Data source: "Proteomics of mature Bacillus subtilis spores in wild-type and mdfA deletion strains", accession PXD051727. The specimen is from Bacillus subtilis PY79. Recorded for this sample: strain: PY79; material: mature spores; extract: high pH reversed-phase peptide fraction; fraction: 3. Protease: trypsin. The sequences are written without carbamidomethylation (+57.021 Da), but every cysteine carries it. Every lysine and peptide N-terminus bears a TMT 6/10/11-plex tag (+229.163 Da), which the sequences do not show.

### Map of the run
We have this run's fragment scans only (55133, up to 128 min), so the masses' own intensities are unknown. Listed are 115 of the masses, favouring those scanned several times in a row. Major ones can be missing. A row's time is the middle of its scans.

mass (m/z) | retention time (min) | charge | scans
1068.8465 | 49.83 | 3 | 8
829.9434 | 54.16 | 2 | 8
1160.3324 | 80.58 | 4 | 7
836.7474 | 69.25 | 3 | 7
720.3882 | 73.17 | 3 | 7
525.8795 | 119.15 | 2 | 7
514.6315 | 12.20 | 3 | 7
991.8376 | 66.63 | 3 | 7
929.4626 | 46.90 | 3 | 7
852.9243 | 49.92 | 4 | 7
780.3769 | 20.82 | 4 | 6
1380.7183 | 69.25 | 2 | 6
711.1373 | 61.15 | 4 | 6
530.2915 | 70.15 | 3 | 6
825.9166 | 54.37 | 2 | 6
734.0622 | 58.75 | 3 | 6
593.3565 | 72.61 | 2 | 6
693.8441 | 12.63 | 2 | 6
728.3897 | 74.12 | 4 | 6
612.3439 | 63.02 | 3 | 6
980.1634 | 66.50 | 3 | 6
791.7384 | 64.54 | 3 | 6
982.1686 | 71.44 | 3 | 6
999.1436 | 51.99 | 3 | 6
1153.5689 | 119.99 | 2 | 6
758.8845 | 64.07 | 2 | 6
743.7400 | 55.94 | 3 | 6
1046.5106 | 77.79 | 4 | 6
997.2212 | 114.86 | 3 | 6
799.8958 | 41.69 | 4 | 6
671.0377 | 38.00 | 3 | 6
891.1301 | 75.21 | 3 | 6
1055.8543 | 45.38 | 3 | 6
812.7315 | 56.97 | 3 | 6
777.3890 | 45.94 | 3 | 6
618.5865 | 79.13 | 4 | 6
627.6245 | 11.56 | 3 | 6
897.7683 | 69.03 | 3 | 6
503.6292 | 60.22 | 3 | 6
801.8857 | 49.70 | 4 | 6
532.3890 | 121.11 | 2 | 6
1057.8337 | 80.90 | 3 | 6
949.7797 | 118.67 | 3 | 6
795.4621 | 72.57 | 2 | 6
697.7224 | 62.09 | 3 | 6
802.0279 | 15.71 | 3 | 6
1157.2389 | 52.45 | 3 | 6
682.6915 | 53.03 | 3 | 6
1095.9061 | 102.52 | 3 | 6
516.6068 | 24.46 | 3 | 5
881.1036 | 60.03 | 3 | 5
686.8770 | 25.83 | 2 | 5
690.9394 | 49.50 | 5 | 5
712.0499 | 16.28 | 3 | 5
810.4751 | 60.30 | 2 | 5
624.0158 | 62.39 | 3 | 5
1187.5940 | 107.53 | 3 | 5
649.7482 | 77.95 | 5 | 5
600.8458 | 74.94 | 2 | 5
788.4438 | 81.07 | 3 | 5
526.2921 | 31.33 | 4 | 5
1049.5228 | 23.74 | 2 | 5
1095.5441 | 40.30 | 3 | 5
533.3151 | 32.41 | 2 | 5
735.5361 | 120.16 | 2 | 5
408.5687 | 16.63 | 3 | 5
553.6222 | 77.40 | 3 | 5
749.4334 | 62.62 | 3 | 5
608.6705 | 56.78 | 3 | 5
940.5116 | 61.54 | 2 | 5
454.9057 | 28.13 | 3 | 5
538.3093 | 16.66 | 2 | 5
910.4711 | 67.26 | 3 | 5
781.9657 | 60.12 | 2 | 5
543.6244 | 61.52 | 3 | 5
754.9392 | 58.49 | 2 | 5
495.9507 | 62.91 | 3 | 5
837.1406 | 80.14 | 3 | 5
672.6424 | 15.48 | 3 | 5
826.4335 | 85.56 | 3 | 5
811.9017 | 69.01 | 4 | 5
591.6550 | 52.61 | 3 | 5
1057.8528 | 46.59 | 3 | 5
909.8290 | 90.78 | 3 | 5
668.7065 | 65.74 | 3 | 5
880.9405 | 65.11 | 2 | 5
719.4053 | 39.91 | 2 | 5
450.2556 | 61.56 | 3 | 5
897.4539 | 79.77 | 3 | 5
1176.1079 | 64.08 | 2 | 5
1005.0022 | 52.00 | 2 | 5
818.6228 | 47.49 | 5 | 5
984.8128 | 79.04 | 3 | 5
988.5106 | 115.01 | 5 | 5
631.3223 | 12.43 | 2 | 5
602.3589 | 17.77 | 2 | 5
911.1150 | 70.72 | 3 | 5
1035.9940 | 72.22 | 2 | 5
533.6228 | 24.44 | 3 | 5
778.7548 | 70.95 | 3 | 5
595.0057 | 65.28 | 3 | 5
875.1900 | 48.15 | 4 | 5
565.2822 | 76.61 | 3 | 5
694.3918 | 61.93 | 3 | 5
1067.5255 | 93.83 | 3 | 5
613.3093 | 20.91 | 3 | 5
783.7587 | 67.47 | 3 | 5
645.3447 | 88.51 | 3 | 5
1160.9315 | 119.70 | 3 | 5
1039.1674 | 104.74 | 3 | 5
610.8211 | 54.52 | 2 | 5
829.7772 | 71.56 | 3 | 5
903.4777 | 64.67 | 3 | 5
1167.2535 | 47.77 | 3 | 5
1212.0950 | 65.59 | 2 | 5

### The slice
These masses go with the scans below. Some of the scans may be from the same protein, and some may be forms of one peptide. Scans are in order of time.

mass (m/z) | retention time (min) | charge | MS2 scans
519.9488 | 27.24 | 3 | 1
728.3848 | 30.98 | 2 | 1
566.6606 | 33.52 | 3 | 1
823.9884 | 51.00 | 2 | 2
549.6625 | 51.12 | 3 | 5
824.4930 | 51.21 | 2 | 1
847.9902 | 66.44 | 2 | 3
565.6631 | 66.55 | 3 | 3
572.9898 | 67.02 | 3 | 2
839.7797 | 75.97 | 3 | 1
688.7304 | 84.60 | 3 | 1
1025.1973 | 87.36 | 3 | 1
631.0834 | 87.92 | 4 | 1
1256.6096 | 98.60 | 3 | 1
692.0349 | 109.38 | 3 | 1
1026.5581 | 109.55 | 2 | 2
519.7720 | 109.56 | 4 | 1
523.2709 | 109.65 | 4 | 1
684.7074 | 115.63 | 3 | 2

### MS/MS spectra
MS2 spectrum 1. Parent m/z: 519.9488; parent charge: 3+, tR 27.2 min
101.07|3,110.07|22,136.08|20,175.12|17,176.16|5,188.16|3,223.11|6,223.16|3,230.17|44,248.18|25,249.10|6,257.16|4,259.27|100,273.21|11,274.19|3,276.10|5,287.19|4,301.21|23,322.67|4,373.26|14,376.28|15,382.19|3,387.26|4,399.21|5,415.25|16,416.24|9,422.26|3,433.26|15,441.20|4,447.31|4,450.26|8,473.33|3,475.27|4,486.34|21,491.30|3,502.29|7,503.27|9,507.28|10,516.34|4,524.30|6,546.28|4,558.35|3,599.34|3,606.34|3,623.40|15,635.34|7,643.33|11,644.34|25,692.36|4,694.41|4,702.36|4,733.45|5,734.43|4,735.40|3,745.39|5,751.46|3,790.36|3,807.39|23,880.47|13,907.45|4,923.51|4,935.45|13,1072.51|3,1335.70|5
Annotated peaks: 175.12 = y1+ +R; 274.19 = y2+ +V; 373.26 = y3+ +V; 486.34 = y4+ +I; 623.40 = y5+ +H; 751.46 = y6+ +Q; 923.51 = y8+ +GD; 287.19 = b1+ +G; 450.26 = b2+ +Y; 507.28 = b3+ +G; 635.34 = b4+ +Q; 692.36 = b5+ +G; 807.39 = b6+ +D; 935.45 = b7+ +Q; 1072.51 = b8+ +H; 257.16 = y2-NH3+; 734.43 = y6-NH3+; 546.28 = y10-NH3++; 790.36 = b6-NH3+; 422.26 = a2+; 907.45 = a7+; 101.07 = imm. Q; 110.07 = imm. H; 136.08 = imm. Y; 230.17 = tag ion
ID: GYGQGDQHIVVR - confident

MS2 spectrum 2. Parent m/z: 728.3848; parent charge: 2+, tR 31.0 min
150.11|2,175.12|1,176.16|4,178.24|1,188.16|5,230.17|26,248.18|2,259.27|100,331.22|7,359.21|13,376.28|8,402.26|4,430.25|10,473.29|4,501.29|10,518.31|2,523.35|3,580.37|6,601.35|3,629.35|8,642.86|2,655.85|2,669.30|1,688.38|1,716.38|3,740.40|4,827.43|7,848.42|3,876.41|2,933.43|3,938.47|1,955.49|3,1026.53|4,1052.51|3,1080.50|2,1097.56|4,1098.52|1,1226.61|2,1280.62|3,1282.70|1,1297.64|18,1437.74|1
Annotated peaks: 376.28 = y1+ +K; 523.35 = y2+ +F; 580.37 = y3+ +G; 740.40 = y4+ +C; 827.43 = y5+ +S; 955.49 = y6+ +Q; 1026.53 = y7+ +A; 1097.56 = y8+ +A; 359.21 = b1+ +E; 430.25 = b2+ +A; 501.29 = b3+ +A; 629.35 = b4+ +Q; 716.38 = b5+ +S; 876.41 = b6+ +C; 933.43 = b7+ +G; 1080.50 = b8+ +F; 938.47 = y6-NH3+; 331.22 = a1+; 402.26 = a2+; 473.29 = a3+; 601.35 = a4+; 688.38 = a5+; 848.42 = a6+; 1052.51 = a8+; 230.17 = tag ion
ID: EAAQSCGFK - confident

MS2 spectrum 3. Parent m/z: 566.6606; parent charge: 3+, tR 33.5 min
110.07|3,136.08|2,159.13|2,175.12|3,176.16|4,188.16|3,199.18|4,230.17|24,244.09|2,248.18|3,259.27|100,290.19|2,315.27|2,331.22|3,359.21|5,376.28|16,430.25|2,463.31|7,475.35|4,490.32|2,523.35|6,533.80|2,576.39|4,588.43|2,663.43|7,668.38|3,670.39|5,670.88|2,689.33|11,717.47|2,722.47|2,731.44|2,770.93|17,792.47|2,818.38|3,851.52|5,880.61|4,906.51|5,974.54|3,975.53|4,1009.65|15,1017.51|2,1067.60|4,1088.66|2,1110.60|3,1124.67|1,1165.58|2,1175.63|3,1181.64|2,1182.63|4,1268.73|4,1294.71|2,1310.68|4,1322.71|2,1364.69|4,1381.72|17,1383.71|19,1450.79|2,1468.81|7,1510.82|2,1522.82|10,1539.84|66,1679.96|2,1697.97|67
Annotated peaks: 376.28 = y1+ +K; 523.35 = y2+ +F; 880.61 = y3+ +K; 1009.65 = y4+ +E; 1124.67 = y5+ +D; 1268.73 = y7+ +GS; 670.39 = y8++ +A; 359.21 = b1+ +E; 430.25 = b2+ +A; 689.33 = b5+ +GSD; 818.38 = b6+ +E; 1175.63 = b7+ +K; 1322.71 = b8+ +F; 331.22 = a1+; 1294.71 = a8+; 1697.97 = p+; 230.17 = tag ion
ID: EAGSDEKFK - confident

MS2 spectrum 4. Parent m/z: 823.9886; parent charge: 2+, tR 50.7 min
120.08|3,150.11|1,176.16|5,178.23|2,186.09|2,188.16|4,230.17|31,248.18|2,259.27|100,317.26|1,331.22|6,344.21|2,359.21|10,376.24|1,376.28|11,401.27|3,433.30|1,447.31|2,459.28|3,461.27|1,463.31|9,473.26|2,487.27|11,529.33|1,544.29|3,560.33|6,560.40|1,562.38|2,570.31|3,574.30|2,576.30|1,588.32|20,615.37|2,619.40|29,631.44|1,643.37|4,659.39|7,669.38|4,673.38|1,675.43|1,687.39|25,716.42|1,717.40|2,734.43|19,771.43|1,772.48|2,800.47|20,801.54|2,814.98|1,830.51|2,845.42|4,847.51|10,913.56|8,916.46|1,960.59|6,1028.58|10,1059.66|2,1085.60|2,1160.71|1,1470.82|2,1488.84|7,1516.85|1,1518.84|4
Annotated peaks: 376.28 = y1+ +K; 463.31 = y2+ +S; 562.38 = y3+ +V; 619.40 = y4+ +G; 734.43 = y5+ +N[+0.9840]; 847.51 = y6+ +I; 960.59 = y7+ +I; 1059.66 = y8+ +V; 1160.71 = y9+ +T; 359.21 = b1+ +E; 487.27 = b2+ +Q; 588.32 = b3+ +T; 687.39 = b4+ +V; 800.47 = b5+ +I; 913.56 = b6+ +I; 1028.58 = b7+ +N[+0.9840]; 1085.60 = b8+ +G; 716.42 = y5-H2O+; 717.40 = y5-NH3+; 570.31 = b3-H2O+; 669.38 = b4-H2O+; 331.22 = a1+; 459.28 = a2+; 560.33 = a3+; 659.39 = a4+; 772.48 = a5+; 814.98 = p-H2O++; 230.17 = tag ion
ID: EQTVIIN[+0.9840]GVSK - confident

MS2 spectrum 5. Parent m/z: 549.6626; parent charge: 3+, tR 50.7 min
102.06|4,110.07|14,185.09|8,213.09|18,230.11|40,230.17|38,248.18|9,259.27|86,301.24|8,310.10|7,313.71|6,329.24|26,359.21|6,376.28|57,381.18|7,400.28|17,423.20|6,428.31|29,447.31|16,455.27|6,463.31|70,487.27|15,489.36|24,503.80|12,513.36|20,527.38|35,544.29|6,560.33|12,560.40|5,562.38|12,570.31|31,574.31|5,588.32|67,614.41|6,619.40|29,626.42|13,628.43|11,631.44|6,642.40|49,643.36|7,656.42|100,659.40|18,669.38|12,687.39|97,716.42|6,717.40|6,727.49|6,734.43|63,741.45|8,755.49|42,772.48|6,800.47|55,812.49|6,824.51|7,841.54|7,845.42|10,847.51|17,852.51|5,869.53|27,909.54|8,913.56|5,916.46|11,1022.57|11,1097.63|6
The same neutral mass as scan 4, in a different charge state and at about the same time. The peaks in common include scan 4's b5+, b6+, y1+, y2+, y3+, y4+, y5+ and y6+.
Annotated peaks: 376.28 = y1+ +K; 463.31 = y2+ +S; 562.38 = y3+ +V; 619.40 = y4+ +G; 734.43 = y5+ +N[+0.9840]; 847.51 = y6+ +I; 359.21 = b1+ +E; 487.27 = b2+ +Q; 588.32 = b3+ +T; 687.39 = b4+ +V; 800.47 = b5+ +I; 913.56 = b6+ +I; 716.42 = y5-H2O+; 717.40 = y5-NH3+; 570.31 = b3-H2O+; 669.38 = b4-H2O+; 560.33 = a3+; 659.40 = a4+; 772.48 = a5+; 230.11 = internal QT; 102.06 = imm. E; 230.17 = tag ion
ID: EQTVIIN[+0.9840]GVSK - confident

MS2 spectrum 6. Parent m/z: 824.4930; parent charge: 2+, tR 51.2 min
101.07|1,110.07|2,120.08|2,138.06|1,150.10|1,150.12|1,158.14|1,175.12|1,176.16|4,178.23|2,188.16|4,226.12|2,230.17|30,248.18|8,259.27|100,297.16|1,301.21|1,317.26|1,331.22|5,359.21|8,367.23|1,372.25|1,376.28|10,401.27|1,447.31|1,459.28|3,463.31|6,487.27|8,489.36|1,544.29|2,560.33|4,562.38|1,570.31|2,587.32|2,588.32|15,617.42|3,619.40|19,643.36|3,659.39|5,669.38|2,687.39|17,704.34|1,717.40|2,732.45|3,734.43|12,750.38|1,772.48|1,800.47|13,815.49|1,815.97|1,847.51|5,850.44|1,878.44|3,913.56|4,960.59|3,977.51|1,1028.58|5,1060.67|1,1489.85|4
Annotated peaks: 376.28 = y1+ +K; 463.31 = y2+ +S; 562.38 = y3+ +V; 619.40 = y4+ +G; 734.43 = y5+ +N[+0.9840]; 847.51 = y6+ +I; 960.59 = y7+ +I; 359.21 = b1+ +E; 487.27 = b2+ +Q; 588.32 = b3+ +T; 687.39 = b4+ +V; 800.47 = b5+ +I; 913.56 = b6+ +I; 1028.58 = b7+ +N[+0.9840]; 717.40 = y5-NH3+; 570.31 = b3-H2O+; 669.38 = b4-H2O+; 331.22 = a1+; 459.28 = a2+; 560.33 = a3+; 659.39 = a4+; 772.48 = a5+; 815.49 = p-NH3++; 101.07 = imm. Q; 230.17 = tag ion
ID: EQTVIIN[+0.9840]GVSK with an M+1 precursor - fairly confident

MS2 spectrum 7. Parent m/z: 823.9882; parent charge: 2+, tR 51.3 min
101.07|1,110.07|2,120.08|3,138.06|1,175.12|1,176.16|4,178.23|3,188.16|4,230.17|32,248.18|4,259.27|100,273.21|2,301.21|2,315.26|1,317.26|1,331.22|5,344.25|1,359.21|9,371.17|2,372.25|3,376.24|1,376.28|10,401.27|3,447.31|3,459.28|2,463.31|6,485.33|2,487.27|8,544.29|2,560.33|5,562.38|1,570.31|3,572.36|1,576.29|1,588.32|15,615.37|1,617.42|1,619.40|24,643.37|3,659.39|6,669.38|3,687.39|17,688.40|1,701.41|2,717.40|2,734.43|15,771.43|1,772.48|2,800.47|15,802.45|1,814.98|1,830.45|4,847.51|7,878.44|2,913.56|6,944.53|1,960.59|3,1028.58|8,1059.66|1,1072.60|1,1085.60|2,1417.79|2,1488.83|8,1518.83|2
The same precursor as scan 4. The peaks in common include scan 4's y1+, y2+, y3+, y4+, y5+, y6+, y7+ and y8+.
Annotated peaks: 376.28 = y1+ +K; 463.31 = y2+ +S; 562.38 = y3+ +V; 619.40 = y4+ +G; 734.43 = y5+ +N[+0.9840]; 847.51 = y6+ +I; 960.59 = y7+ +I; 1059.66 = y8+ +V; 359.21 = b1+ +E; 487.27 = b2+ +Q; 588.32 = b3+ +T; 687.39 = b4+ +V; 800.47 = b5+ +I; 913.56 = b6+ +I; 1028.58 = b7+ +N[+0.9840]; 1085.60 = b8+ +G; 717.40 = y5-NH3+; 570.31 = b3-H2O+; 669.38 = b4-H2O+; 331.22 = a1+; 459.28 = a2+; 560.33 = a3+; 659.39 = a4+; 772.48 = a5+; 814.98 = p-H2O++; 101.07 = imm. Q; 230.17 = tag ion
ID: EQTVIIN[+0.9840]GVSK - confident

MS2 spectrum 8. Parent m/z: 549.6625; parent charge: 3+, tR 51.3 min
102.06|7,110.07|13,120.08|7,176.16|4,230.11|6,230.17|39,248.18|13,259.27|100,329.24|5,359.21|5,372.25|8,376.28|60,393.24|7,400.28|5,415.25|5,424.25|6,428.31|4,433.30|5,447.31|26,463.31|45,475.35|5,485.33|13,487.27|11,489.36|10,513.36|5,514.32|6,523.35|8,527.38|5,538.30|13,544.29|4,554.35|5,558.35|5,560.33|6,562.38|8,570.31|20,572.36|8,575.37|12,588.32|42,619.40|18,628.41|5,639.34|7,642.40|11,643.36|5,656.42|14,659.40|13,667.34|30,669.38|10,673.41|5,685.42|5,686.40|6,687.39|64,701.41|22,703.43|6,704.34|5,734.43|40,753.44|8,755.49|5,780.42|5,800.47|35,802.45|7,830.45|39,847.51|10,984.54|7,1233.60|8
Same precursor as scan 5. Recurring here: scan 5's b4+, b5+, y1+, y2+, y3+, y4+, y5+ and y6+.
Annotated peaks: 376.28 = y1+ +K; 463.31 = y2+ +S; 562.38 = y3+ +V; 619.40 = y4+ +G; 734.43 = y5+ +N[+0.9840]; 847.51 = y6+ +I; 359.21 = b1+ +E; 487.27 = b2+ +Q; 588.32 = b3+ +T; 687.39 = b4+ +V; 800.47 = b5+ +I; 415.25 = y6-H2O++; 570.31 = b3-H2O+; 669.38 = b4-H2O+; 560.33 = a3+; 659.40 = a4+; 230.11 = internal QT; 102.06 = imm. E; 230.17 = tag ion
ID: EQTVIIN[+0.9840]GVSK - confident

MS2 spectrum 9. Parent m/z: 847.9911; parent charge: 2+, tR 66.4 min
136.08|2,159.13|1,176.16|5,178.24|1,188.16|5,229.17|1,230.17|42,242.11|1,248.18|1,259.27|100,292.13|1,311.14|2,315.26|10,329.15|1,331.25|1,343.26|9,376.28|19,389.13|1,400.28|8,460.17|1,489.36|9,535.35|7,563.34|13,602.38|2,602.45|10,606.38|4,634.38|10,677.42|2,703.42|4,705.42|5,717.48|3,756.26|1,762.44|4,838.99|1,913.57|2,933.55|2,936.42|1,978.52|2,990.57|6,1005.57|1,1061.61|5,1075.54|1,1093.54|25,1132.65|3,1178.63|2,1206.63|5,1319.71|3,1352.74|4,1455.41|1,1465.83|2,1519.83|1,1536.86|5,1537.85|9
Annotated peaks: 376.28 = y1+ +K; 489.36 = y2+ +I; 602.45 = y3+ +I; 717.48 = y4+ +D; 933.55 = y6+ +SE; 990.57 = y7+ +G; 1061.61 = y8+ +A; 1132.65 = y9+ +A; 1352.74 = y11+ +GY; 343.26 = b1+ +I; 400.28 = b2+ +G; 563.34 = b3+ +Y; 634.38 = b4+ +A; 705.42 = b5+ +A; 762.44 = b6+ +G; 978.52 = b8+ +SE; 1093.54 = b9+ +D; 1206.63 = b10+ +I; 1319.71 = b11+ +I; 1075.54 = b9-H2O+; 315.26 = a1+; 535.35 = a3+; 606.38 = a4+; 677.42 = a5+; 1178.63 = a10+; 838.99 = p-H2O++; 292.13 = internal GYA; 389.13 = internal GSED; 136.08 = imm. Y; 230.17 = tag ion
ID: IGYAAGSEDIIK - confident

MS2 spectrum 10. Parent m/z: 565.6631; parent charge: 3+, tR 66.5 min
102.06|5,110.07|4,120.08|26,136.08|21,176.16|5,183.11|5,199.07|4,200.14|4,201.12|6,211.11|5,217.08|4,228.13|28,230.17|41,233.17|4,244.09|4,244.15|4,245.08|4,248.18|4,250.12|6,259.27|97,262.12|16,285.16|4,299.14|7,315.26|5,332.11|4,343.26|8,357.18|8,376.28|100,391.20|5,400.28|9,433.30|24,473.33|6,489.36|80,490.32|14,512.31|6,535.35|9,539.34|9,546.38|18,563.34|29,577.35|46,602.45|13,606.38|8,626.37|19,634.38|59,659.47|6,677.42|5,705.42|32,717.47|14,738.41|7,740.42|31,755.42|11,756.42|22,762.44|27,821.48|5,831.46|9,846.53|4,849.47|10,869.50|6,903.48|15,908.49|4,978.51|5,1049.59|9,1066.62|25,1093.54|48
The same neutral mass as scan 9, at another charge and at about the same time. Shared peaks include scan 9's b5+, b6+, b8+, b9+, y1+, y2+, y3+ and y4+.
Annotated peaks: 376.28 = y1+ +K; 489.36 = y2+ +I; 602.45 = y3+ +I; 717.47 = y4+ +D; 343.26 = b1+ +I; 400.28 = b2+ +G; 563.34 = b3+ +Y; 634.38 = b4+ +A; 705.42 = b5+ +A; 762.44 = b6+ +G; 849.47 = b7+ +S; 978.51 = b8+ +E; 1093.54 = b9+ +D; 831.46 = b7-H2O+; 315.26 = a1+; 535.35 = a3+; 606.38 = a4+; 677.42 = a5+; 821.48 = a7+; 199.07 = internal SE-H2O; 217.08 = internal SE; 245.08 = internal ED; 332.11 = internal SED; 102.06 = imm. E; 136.08 = imm. Y; 230.17 = tag ion
ID: IGYAAGSEDIIK - confident

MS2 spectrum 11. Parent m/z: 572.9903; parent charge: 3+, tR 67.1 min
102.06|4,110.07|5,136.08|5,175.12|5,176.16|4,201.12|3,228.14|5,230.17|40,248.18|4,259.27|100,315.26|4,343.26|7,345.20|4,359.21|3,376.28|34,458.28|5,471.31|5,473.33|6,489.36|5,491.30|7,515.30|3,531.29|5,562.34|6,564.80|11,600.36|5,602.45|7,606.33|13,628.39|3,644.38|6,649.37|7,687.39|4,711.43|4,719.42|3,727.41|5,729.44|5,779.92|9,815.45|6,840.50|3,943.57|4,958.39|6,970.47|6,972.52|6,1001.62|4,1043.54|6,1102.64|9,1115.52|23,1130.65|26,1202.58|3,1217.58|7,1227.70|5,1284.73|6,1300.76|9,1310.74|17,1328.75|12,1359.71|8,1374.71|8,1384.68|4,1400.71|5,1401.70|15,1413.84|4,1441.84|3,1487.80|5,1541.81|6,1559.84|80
Annotated peaks: 376.28 = y1+ +K; 489.36 = y2+ +I; 602.45 = y3+ +I; 1374.71 = y11+; 343.26 = b1+ +I; 1115.52 = b9+; 315.26 = a1+; 102.06 = imm. E; 136.08 = imm. Y; 230.17 = tag ion
ID: IGYAAGSEDIIK plus a sodium ion in place of a proton (+21.982 Da), site not determined - doubtful

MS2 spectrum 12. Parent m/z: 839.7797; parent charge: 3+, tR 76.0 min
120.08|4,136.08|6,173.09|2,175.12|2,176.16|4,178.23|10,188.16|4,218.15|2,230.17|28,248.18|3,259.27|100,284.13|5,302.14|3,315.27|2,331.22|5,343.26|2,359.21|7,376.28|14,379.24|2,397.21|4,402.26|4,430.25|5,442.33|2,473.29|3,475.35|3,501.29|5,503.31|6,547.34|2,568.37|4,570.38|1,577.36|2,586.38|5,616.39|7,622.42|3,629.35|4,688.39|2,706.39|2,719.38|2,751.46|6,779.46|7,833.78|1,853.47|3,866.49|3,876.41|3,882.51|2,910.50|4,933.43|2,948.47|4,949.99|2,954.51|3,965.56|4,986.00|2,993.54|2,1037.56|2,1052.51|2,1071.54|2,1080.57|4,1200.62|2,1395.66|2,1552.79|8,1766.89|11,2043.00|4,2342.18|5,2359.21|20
Against scan 2, the neutral mass is about 1061.56 Da heavier. Recurring here: scan 2's b1+, b2+, b3+, b4+, b6+, b7+ and y1+.
Annotated peaks: 376.28 = y1+ +K; 475.35 = y2+ +V; 622.42 = y3+ +F; 751.46 = y4+ +E; 866.49 = y5+ +D; 965.56 = y6+ +V; 1080.57 = y7+ +D; 359.21 = b1+ +E; 430.25 = b2+ +A; 501.29 = b3+ +A; 629.35 = b4+ +Q; 876.41 = b6+ +SC; 933.43 = b7+ +G; 719.38 = b9++ +FK; 1552.79 = b10+ +D; 1766.89 = b12+ +VD; 948.47 = b13++ +E; 2043.00 = b14+ +F; 1071.54 = b15++ +V; 331.22 = a1+; 402.26 = a2+; 473.29 = a3+; 833.78 = p-H2O+++; 120.08 = imm. F; 230.17 = tag ion
ID: EAAQSCGFKDVDEFVK - confident

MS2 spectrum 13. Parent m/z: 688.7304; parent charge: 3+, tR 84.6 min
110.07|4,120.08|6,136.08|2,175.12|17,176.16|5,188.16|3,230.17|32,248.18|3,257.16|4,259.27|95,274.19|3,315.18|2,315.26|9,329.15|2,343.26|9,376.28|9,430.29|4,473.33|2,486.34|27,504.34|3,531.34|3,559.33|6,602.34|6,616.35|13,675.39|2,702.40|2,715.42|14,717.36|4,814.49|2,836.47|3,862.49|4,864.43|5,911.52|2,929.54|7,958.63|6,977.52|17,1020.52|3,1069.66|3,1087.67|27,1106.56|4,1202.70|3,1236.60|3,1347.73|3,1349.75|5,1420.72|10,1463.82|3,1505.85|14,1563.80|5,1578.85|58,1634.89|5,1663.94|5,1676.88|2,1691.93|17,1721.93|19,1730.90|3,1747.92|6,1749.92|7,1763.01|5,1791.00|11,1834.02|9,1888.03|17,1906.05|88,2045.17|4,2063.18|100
Annotated peaks: 175.12 = y1+ +R; 274.19 = y2+ +V; 486.34 = y4+ +LV; 958.63 = y6+ +KD; 1087.67 = y7+ +E; 1202.70 = y8+ +D; 675.39 = y9++ +F; 1505.85 = y11+ +GV; 1721.93 = y13+ +SE; 343.26 = b1+ +L; 430.29 = b2+ +S; 559.33 = b3+ +E; 616.35 = b4+ +G; 715.42 = b5+ +V; 862.49 = b6+ +F; 977.52 = b7+ +D; 1106.56 = b8+ +E; 1463.82 = b9+ +K; 1578.85 = b10+ +D; 1691.93 = b11+ +L; 1791.00 = b12+ +V; 257.16 = y2-NH3+; 1069.66 = y7-H2O+; 315.26 = a1+; 531.34 = a3+; 1663.94 = a11+; 1763.01 = a12+; 602.34 = internal DEK; 717.36 = internal DEKD; 120.08 = imm. F; 230.17 = tag ion
ID: LSEGVFDEKDLVVR - confident

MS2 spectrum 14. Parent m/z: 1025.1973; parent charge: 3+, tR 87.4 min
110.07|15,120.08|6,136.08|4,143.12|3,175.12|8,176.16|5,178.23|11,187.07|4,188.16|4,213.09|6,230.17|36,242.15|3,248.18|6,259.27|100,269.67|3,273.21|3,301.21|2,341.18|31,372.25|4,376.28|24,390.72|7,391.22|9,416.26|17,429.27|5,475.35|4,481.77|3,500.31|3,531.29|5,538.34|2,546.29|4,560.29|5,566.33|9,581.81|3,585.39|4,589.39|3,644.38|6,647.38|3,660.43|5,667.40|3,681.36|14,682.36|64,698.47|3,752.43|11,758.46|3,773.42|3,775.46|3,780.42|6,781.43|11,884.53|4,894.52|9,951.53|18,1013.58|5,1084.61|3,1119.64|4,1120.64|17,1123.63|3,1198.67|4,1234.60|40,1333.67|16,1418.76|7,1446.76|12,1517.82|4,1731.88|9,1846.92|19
Annotated peaks: 175.12 = y1+ +R; 416.26 = y4+ +AAV; 531.29 = y5+ +D; 644.38 = y6+ +I; 894.52 = y8+ +HI; 1119.64 = y10+ +PQ; 301.21 = b1+ +A; 372.25 = b2+ +A; 429.27 = b3+ +G; 566.33 = b4+ +H; 681.36 = b5+ +D; 341.18 = b5++; 780.42 = b6+ +V; 390.72 = b6++; 1120.64 = b10+; 273.21 = a1+; 538.34 = a4+; 752.43 = a6+; 242.15 = internal LGA; 110.07 = imm. H; 120.08 = imm. F; 230.17 = tag ion; 391.22 = b6++ M+1; 682.36 = b5+ M+1; 781.43 = b6+ M+1
ID: AAGHDVIGLGAGEPDFN[+0.9840]TPQHIIDAAVR with an M+2 precursor - tentative / AAGHDVIGLGAGEPDFNTPQHIIDAAVR with an M+3 precursor - doubtful / AAGHDVIGLGAGEPDFNTPQ[+0.9840]HIIDAAVR with an M+2 precursor - doubtful
Either deamidation, or the instrument picked a heavier isotope.

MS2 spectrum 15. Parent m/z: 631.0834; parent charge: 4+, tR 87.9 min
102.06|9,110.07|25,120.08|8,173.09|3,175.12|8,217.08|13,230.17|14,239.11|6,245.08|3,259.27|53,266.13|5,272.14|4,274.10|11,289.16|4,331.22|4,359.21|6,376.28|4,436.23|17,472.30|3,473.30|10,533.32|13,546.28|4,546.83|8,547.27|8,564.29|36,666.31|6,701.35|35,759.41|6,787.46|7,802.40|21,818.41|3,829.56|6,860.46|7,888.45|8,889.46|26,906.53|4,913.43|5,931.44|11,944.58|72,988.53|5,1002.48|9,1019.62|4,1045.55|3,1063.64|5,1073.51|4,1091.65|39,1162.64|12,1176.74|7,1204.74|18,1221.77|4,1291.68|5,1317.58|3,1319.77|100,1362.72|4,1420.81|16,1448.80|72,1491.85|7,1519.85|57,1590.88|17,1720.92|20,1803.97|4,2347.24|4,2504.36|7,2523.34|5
Annotated peaks: 175.12 = y1+ +R; 289.16 = y2+ +N; 436.23 = y3+ +F; 564.29 = y4+ +Q; 701.35 = y5+ +H; 802.40 = y6+ +T; 931.44 = y7+ +E; 1002.48 = y8+ +A; 1073.51 = y9+ +A; 1317.58 = y11+ +DE; 359.21 = b1+ +E; 472.30 = b2+ +L; 829.56 = b3+ +K; 944.58 = b4+ +D; 1091.65 = b5+ +F; 1204.74 = b6+ +I; 1319.77 = b7+ +D; 1448.80 = b8+ +E; 1519.85 = b9+ +A; 1590.88 = b10+ +A; 860.46 = b11++ +E; 272.14 = y2-NH3+; 546.28 = y4-H2O+; 547.27 = y4-NH3+; 913.43 = y7-H2O+; 331.22 = a1+; 1176.74 = a6+; 1420.81 = a8+; 1491.85 = a9+; 217.08 = internal DE-CO; 239.11 = internal TH; 245.08 = internal DE; 266.13 = internal HQ; 102.06 = imm. E; 110.07 = imm. H; 120.08 = imm. F; 230.17 = tag ion
ID: ELKDFIDEAAETHQFNR - confident

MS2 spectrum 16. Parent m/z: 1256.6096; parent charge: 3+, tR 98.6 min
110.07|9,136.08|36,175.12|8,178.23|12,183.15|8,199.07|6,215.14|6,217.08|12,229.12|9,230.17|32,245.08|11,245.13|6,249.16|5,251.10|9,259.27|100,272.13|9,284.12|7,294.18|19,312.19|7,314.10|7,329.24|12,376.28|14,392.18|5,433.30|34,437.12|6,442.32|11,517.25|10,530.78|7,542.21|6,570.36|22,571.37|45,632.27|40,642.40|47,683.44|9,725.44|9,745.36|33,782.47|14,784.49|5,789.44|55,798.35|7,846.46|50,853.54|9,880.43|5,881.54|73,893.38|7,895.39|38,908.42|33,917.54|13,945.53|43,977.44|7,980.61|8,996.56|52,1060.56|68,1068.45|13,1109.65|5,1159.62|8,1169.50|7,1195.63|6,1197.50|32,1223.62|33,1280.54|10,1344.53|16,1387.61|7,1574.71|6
Annotated peaks: 376.28 = y1+ +K; 433.30 = y2+ +G; 570.36 = y3+ +H; 683.44 = y4+ +L; 784.49 = y5+ +T; 881.54 = y6+ +P; 980.61 = y7+ +V; 1109.65 = y8+ +E; 517.25 = b3+ +DGD; 632.27 = b4+ +D; 745.36 = b5+ +I; 908.42 = b6+ +Y; 1068.45 = b7+ +C; 1197.50 = b8+ +E; 1344.53 = b9+ +M[+15.9949]; 1280.54 = b9-CH4SO+; 880.43 = a6+; 1169.50 = a8+; 272.13 = internal AQ[+0.9840]A; 294.18 = internal PLT-H2O; 312.19 = internal PLT; 437.12 = internal CEM[+15.9949]; 110.07 = imm. H; 136.08 = imm. Y; 230.17 = tag ion; 571.37 = y3+ M+1
ID: DGDDIYCEM[+15.9949]PLTFAQ[+0.9840]AALGDEVEVPTLHGK with an M+1 precursor - tentative / DGDDIYCEM[+15.9949]PLTFAQAALGDEVEVPTLHGK with an M+2 precursor - tentative
Either deamidation, or the instrument picked a heavier isotope.

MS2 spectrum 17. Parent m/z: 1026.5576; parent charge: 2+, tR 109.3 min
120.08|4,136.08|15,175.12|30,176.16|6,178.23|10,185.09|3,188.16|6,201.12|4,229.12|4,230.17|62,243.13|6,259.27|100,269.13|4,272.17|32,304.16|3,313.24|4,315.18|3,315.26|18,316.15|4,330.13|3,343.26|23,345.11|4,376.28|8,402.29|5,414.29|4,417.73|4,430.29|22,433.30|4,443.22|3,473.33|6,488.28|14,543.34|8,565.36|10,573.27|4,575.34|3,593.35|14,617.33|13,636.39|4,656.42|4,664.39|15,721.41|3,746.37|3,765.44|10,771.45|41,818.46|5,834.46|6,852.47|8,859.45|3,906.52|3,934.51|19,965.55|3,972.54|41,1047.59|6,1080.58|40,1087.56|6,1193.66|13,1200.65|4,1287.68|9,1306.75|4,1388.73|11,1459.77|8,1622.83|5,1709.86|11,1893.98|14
Annotated peaks: 175.12 = y1+ +R; 304.16 = y2+ +E; 488.28 = y4+ +AI; 617.33 = y5+ +E; 746.37 = y6+ +E; 859.45 = y7+ +L; 972.54 = y8+ +L; 1087.56 = y9+ +D; 1200.65 = y10+ +L; 1287.68 = y11+ +S; 1388.73 = y12+ +T; 1459.77 = y13+ +A; 1622.83 = y14+ +Y; 1709.86 = y15+ +S; 343.26 = b1+ +L; 430.29 = b2+ +S; 593.35 = b3+ +Y; 664.39 = b4+ +A; 765.44 = b5+ +T; 852.47 = b6+ +S; 965.55 = b7+ +L; 1080.58 = b8+ +D; 1193.66 = b9+ +L; 1306.75 = b10+ +L; 575.34 = b3-H2O+; 834.46 = b6-H2O+; 315.26 = a1+; 402.29 = a2+; 565.36 = a3+; 636.39 = a4+; 201.12 = internal SL; 229.12 = internal LD; 243.13 = internal LE; 316.15 = internal SLD; 330.13 = internal EEA; 443.22 = internal LEEA; 136.08 = imm. Y; 230.17 = tag ion
ID: LSYATSLDLLEEAIER - confident

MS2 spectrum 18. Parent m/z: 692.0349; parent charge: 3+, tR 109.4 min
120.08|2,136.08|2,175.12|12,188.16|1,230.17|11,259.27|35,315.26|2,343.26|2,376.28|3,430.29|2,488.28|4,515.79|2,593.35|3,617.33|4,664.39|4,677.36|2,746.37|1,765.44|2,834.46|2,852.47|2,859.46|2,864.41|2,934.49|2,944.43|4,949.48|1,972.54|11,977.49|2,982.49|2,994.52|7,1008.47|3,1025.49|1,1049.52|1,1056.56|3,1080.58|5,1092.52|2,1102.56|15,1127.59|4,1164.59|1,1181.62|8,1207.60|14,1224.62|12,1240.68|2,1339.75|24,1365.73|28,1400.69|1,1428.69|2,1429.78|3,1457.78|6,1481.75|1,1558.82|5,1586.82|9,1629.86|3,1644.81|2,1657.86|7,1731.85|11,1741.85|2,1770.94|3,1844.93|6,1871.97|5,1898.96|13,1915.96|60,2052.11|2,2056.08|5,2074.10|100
Against scan 17, the neutral mass is about 21.98 Da heavier. Shared peaks include scan 17's b5+, b6+, y1+, y4+, y5+, y6+, y7+ and y8+. Shifted by that mass: that scan's b8+ to 1102.56, y13+ to 1481.75, y14+ to 1644.81, y15+ to 1731.85.
Annotated peaks: 175.12 = y1+ +R; 488.28 = y4+ +AIE; 617.33 = y5+ +E; 746.37 = y6+ +E; 859.46 = y7+ +L; 972.54 = y8+ +L; 1481.75 = y13+; 1644.81 = y14+ +Y; 1731.85 = y15+ +S; 343.26 = b1+ +L; 430.29 = b2+ +S; 593.35 = b3+ +Y; 664.39 = b4+ +A; 765.44 = b5+ +T; 852.47 = b6+ +S; 1102.56 = b8+ +LD[+21.9819]; 1457.78 = b11+ +LLE; 1586.82 = b12+ +E; 1657.86 = b13+ +A; 1770.94 = b14+ +I; 1092.52 = y9-NH3+; 834.46 = b6-H2O+; 315.26 = a1+; 1429.78 = a11+; 1558.82 = a12+; 1629.86 = a13+; 2074.10 = p+; 136.08 = imm. Y; 230.17 = tag ion
ID: LSYATSLDLLEEAIER + a sodium ion in place of a proton (+21.982 Da) (site open) - fairly confident

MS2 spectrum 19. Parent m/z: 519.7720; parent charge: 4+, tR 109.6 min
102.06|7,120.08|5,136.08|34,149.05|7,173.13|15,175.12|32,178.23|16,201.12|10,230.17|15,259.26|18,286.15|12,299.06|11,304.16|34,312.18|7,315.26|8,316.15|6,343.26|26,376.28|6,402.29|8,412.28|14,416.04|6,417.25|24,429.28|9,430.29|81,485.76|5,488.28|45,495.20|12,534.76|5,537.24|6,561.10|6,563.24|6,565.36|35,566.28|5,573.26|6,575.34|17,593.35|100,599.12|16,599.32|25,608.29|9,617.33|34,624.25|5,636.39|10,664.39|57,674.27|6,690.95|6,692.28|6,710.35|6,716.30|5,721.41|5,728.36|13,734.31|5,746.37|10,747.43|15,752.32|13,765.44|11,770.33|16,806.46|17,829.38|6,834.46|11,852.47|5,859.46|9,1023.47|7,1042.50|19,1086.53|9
Compared with scan 17, the neutral mass is about 23.96 Da heavier. Shared peaks include scan 17's b3+, b4+, b5+, b6+, y1+, y2+, y4+ and y5+. Moved by the same mass: that scan's y6+ to 770.33.
Annotated peaks: 175.12 = y1+ +R; 304.16 = y2+ +E; 417.25 = y3+ +I; 488.28 = y4+ +A; 617.33 = y5+ +E; 770.33 = y6+ +E[+23.9581]; 343.26 = b1+ +L; 430.29 = b2+ +S; 593.35 = b3+ +Y; 664.39 = b4+ +A; 765.44 = b5+ +T; 852.47 = b6+ +S; 286.15 = y2-H2O+; 599.32 = y5-H2O+; 752.32 = y6-H2O+; 412.28 = b2-H2O+; 575.34 = b3-H2O+; 747.43 = b5-H2O+; 834.46 = b6-H2O+; 315.26 = a1+; 402.29 = a2+; 565.36 = a3+; 636.39 = a4+; 173.13 = internal SL-CO; 201.12 = internal SL; 316.15 = internal SLD; 495.20 = internal DLLE[+23.9581]; 102.06 = imm. E; 136.08 = imm. Y; 230.17 = tag ion
ID: LSYATSLDLLEEAIER with an aluminium ion in place of three protons (+23.958 Da) (unlocalised) - fairly confident

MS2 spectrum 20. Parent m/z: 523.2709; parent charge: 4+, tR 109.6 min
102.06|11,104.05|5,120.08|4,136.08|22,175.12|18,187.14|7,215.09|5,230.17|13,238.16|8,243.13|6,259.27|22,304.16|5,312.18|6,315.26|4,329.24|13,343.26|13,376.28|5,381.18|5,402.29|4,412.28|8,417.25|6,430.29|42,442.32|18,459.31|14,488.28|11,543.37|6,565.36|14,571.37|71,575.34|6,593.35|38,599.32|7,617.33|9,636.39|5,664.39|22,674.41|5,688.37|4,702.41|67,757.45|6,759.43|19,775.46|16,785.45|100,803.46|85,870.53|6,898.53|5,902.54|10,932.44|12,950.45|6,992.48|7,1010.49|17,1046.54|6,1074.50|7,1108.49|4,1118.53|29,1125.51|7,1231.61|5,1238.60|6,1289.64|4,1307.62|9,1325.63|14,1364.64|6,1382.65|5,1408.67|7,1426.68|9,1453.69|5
Against scan 17, the neutral mass is about 37.95 Da heavier. The peaks in common include that scan's b1+, b2+, b3+, b4+, y1+, y2+, y4+ and y5+. Moved by the same mass: that scan's b8+ to 1118.53, b9+ to 1231.61, y9+ to 1125.51, y10+ to 1238.60, y11+ to 1325.63.
Annotated peaks: 175.12 = y1+ +R; 304.16 = y2+ +E; 417.25 = y3+ +I; 488.28 = y4+ +A; 617.33 = y5+ +E; 1125.51 = y9+; 1238.60 = y10+ +L; 1325.63 = y11+ +S; 1426.68 = y12+ +T; 343.26 = b1+ +L; 430.29 = b2+ +S; 593.35 = b3+ +Y; 664.39 = b4+ +A; 1118.53 = b8+; 1231.61 = b9+ +L; 599.32 = y5-H2O+; 1108.49 = y9-NH3+; 1307.62 = y11-H2O+; 1408.67 = y12-H2O+; 412.28 = b2-H2O+; 575.34 = b3-H2O+; 315.26 = a1+; 402.29 = a2+; 565.36 = a3+; 636.39 = a4+; 102.06 = imm. E; 136.08 = imm. Y; 230.17 = tag ion
ID: LSYATSLDLLEEAIER, carrying a potassium ion in place of a proton (+37.956 Da) at an undetermined site - fairly confident

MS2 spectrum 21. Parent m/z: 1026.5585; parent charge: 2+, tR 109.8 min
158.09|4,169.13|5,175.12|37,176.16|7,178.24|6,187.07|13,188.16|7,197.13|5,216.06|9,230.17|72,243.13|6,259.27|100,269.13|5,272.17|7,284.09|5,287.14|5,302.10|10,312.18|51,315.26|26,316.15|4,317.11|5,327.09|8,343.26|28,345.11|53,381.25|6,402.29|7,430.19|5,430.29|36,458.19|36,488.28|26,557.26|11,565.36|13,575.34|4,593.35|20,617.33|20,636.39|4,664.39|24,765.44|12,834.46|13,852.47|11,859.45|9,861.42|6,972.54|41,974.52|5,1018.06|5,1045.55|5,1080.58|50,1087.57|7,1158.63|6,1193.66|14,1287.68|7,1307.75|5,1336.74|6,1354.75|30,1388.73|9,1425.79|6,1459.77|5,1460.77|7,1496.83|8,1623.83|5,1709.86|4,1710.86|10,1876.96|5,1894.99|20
The same precursor as scan 17. Recurring here: scan 17's y5+, y7+, y8+, y9+, y11+, y12+, y13+ and y15+.
Annotated peaks: 175.12 = y1+ +R; 488.28 = y4+ +AIE; 617.33 = y5+ +E; 859.45 = y7+ +LE; 972.54 = y8+ +L; 1087.57 = y9+ +D; 1287.68 = y11+ +SL; 1388.73 = y12+ +T; 1459.77 = y13+ +A; 1709.86 = y15+ +SY; 343.26 = b1+ +L; 430.29 = b2+ +S; 593.35 = b3+ +Y; 664.39 = b4+ +A; 765.44 = b5+ +T; 852.47 = b6+ +S; 1080.58 = b8+ +LD; 1193.66 = b9+ +L; 158.09 = y1-NH3+; 287.14 = y2-NH3+; 575.34 = b3-H2O+; 834.46 = b6-H2O+; 315.26 = a1+; 402.29 = a2+; 565.36 = a3+; 636.39 = a4+; 243.13 = internal LE; 316.15 = internal SLD; 230.17 = tag ion; 1460.77 = y13+ M+1
ID: LSYATSLDLLEEAIER - confident

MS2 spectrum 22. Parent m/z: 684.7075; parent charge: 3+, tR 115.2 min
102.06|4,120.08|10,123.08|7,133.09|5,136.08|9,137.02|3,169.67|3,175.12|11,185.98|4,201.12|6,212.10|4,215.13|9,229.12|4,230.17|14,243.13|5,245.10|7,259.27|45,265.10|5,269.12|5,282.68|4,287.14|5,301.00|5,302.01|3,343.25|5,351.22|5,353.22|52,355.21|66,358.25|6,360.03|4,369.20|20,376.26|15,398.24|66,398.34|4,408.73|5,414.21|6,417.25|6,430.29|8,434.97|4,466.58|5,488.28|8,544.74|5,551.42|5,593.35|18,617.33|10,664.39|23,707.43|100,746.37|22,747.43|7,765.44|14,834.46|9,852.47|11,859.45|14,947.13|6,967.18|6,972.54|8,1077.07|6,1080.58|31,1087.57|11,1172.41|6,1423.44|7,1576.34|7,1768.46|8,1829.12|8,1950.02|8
Same neutral mass as scan 17, at another charge, but 6 min later. The peaks in common include scan 17's b8+, y1+, y4+, y5+, y6+, y7+, y8+ and y9+.
Annotated peaks: 175.12 = y1+ +R; 417.25 = y3+ +IE; 488.28 = y4+ +A; 617.33 = y5+ +E; 746.37 = y6+ +E; 859.45 = y7+ +L; 972.54 = y8+ +L; 1087.57 = y9+ +D; 343.25 = b1+ +L; 430.29 = b2+ +S; 593.35 = b3+ +Y; 664.39 = b4+ +A; 765.44 = b5+ +T; 852.47 = b6+ +S; 1080.58 = b8+ +LD; 287.14 = y2-NH3+; 747.43 = b5-H2O+; 834.46 = b6-H2O+; 102.06 = imm. E; 136.08 = imm. Y; 230.17 = tag ion
ID: LSYATSLDLLEEAIER - confident

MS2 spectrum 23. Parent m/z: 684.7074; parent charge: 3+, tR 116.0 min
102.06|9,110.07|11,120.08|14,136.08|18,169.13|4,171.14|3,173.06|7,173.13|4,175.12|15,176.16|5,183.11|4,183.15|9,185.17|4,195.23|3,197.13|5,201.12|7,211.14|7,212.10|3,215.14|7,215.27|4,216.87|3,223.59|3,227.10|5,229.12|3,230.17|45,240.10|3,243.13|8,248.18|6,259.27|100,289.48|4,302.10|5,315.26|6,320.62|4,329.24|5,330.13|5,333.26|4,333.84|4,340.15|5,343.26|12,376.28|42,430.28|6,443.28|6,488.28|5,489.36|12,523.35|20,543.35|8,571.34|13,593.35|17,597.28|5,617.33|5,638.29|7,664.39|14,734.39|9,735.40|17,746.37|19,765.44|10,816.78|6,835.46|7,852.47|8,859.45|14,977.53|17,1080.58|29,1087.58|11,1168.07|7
The same neutral mass as scan 17, in a different charge state, but 7 min later. Recurring here: that scan's b6+, b8+, y1+, y4+, y5+, y6+, y7+ and y9+.
Annotated peaks: 175.12 = y1+ +R; 488.28 = y4+ +AIE; 617.33 = y5+ +E; 746.37 = y6+ +E; 859.45 = y7+ +L; 1087.58 = y9+ +DL; 343.26 = b1+ +L; 430.28 = b2+ +S; 593.35 = b3+ +Y; 664.39 = b4+ +A; 765.44 = b5+ +T; 852.47 = b6+ +S; 1080.58 = b8+ +LD; 315.26 = a1+; 330.13 = internal EEA; 102.06 = imm. E; 136.08 = imm. Y; 230.17 = tag ion
ID: LSYATSLDLLEEAIER - confident

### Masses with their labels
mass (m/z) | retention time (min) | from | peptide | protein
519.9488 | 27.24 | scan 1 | GYGQGDQHIVVR | dnaJ
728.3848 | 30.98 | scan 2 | EAAQSCGFK | aspB
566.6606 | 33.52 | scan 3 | EAGSDEKFK | dnaJ
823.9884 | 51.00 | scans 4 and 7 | EQTVIIN[+0.9840]GVSK | aspB
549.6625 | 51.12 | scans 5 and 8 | EQTVIIN[+0.9840]GVSK | aspB
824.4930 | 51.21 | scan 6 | EQTVIIN[+0.9840]GVSK with an M+1 precursor | aspB
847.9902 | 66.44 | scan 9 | IGYAAGSEDIIK | aspB
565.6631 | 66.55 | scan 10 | IGYAAGSEDIIK | aspB
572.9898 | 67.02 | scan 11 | IGYAAGSEDIIK, carrying a sodium ion in place of a proton (+21.982 Da) at an undetermined site (only a guess) | aspB, if the peptide is right
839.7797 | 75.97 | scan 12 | EAAQSCGFKDVDEFVK | aspB
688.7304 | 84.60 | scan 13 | LSEGVFDEKDLVVR | mhqD
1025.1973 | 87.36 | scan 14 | AAGHDVIGLGAGEPDFN[+0.9840]TPQHIIDAAVR with an M+2 precursor (uncertain) | aspB
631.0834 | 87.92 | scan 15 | ELKDFIDEAAETHQFNR | mhqD
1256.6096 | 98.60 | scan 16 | DGDDIYCEM[+15.9949]PLTFAQ[+0.9840]AALGDEVEVPTLHGK with an M+1 precursor (uncertain) | dnaJ
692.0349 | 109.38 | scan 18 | LSYATSLDLLEEAIER and a sodium ion in place of a proton (+21.982 Da), position not fixed by the fragments | aspB
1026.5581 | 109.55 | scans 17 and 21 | LSYATSLDLLEEAIER | aspB
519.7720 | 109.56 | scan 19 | LSYATSLDLLEEAIER and an aluminium ion in place of three protons (+23.958 Da), position not fixed by the fragments | aspB
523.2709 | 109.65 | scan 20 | LSYATSLDLLEEAIER with a potassium ion in place of a proton (+37.956 Da) (unlocalised) | aspB
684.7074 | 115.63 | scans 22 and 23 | LSYATSLDLLEEAIER | aspB

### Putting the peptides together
- Scans 1, 3 and 16: 3 peptides of Chaperone protein DnaJ (dnaJ, P17631). These scans cover residues 39-47, 264-293 and 320-331 of its 375 residues.
- Scans 2, 4, 5, 6, 7, 8, 9, 10, 12, 14, 17, 18, 19, 20, 21, 22 and 23: 6 peptides of Aspartate aminotransferase (aspB, P53001). These scans cover residues 27-54, 227-237, 246-257, 330-345 and 369-384 of its 393 residues. Scan 11 may belong here too.
- Scans 13 and 15: 2 peptides of Putative hydrolase MhqD (mhqD, O34842). These scans cover residues 59-72 and 75-91 of its 200 residues.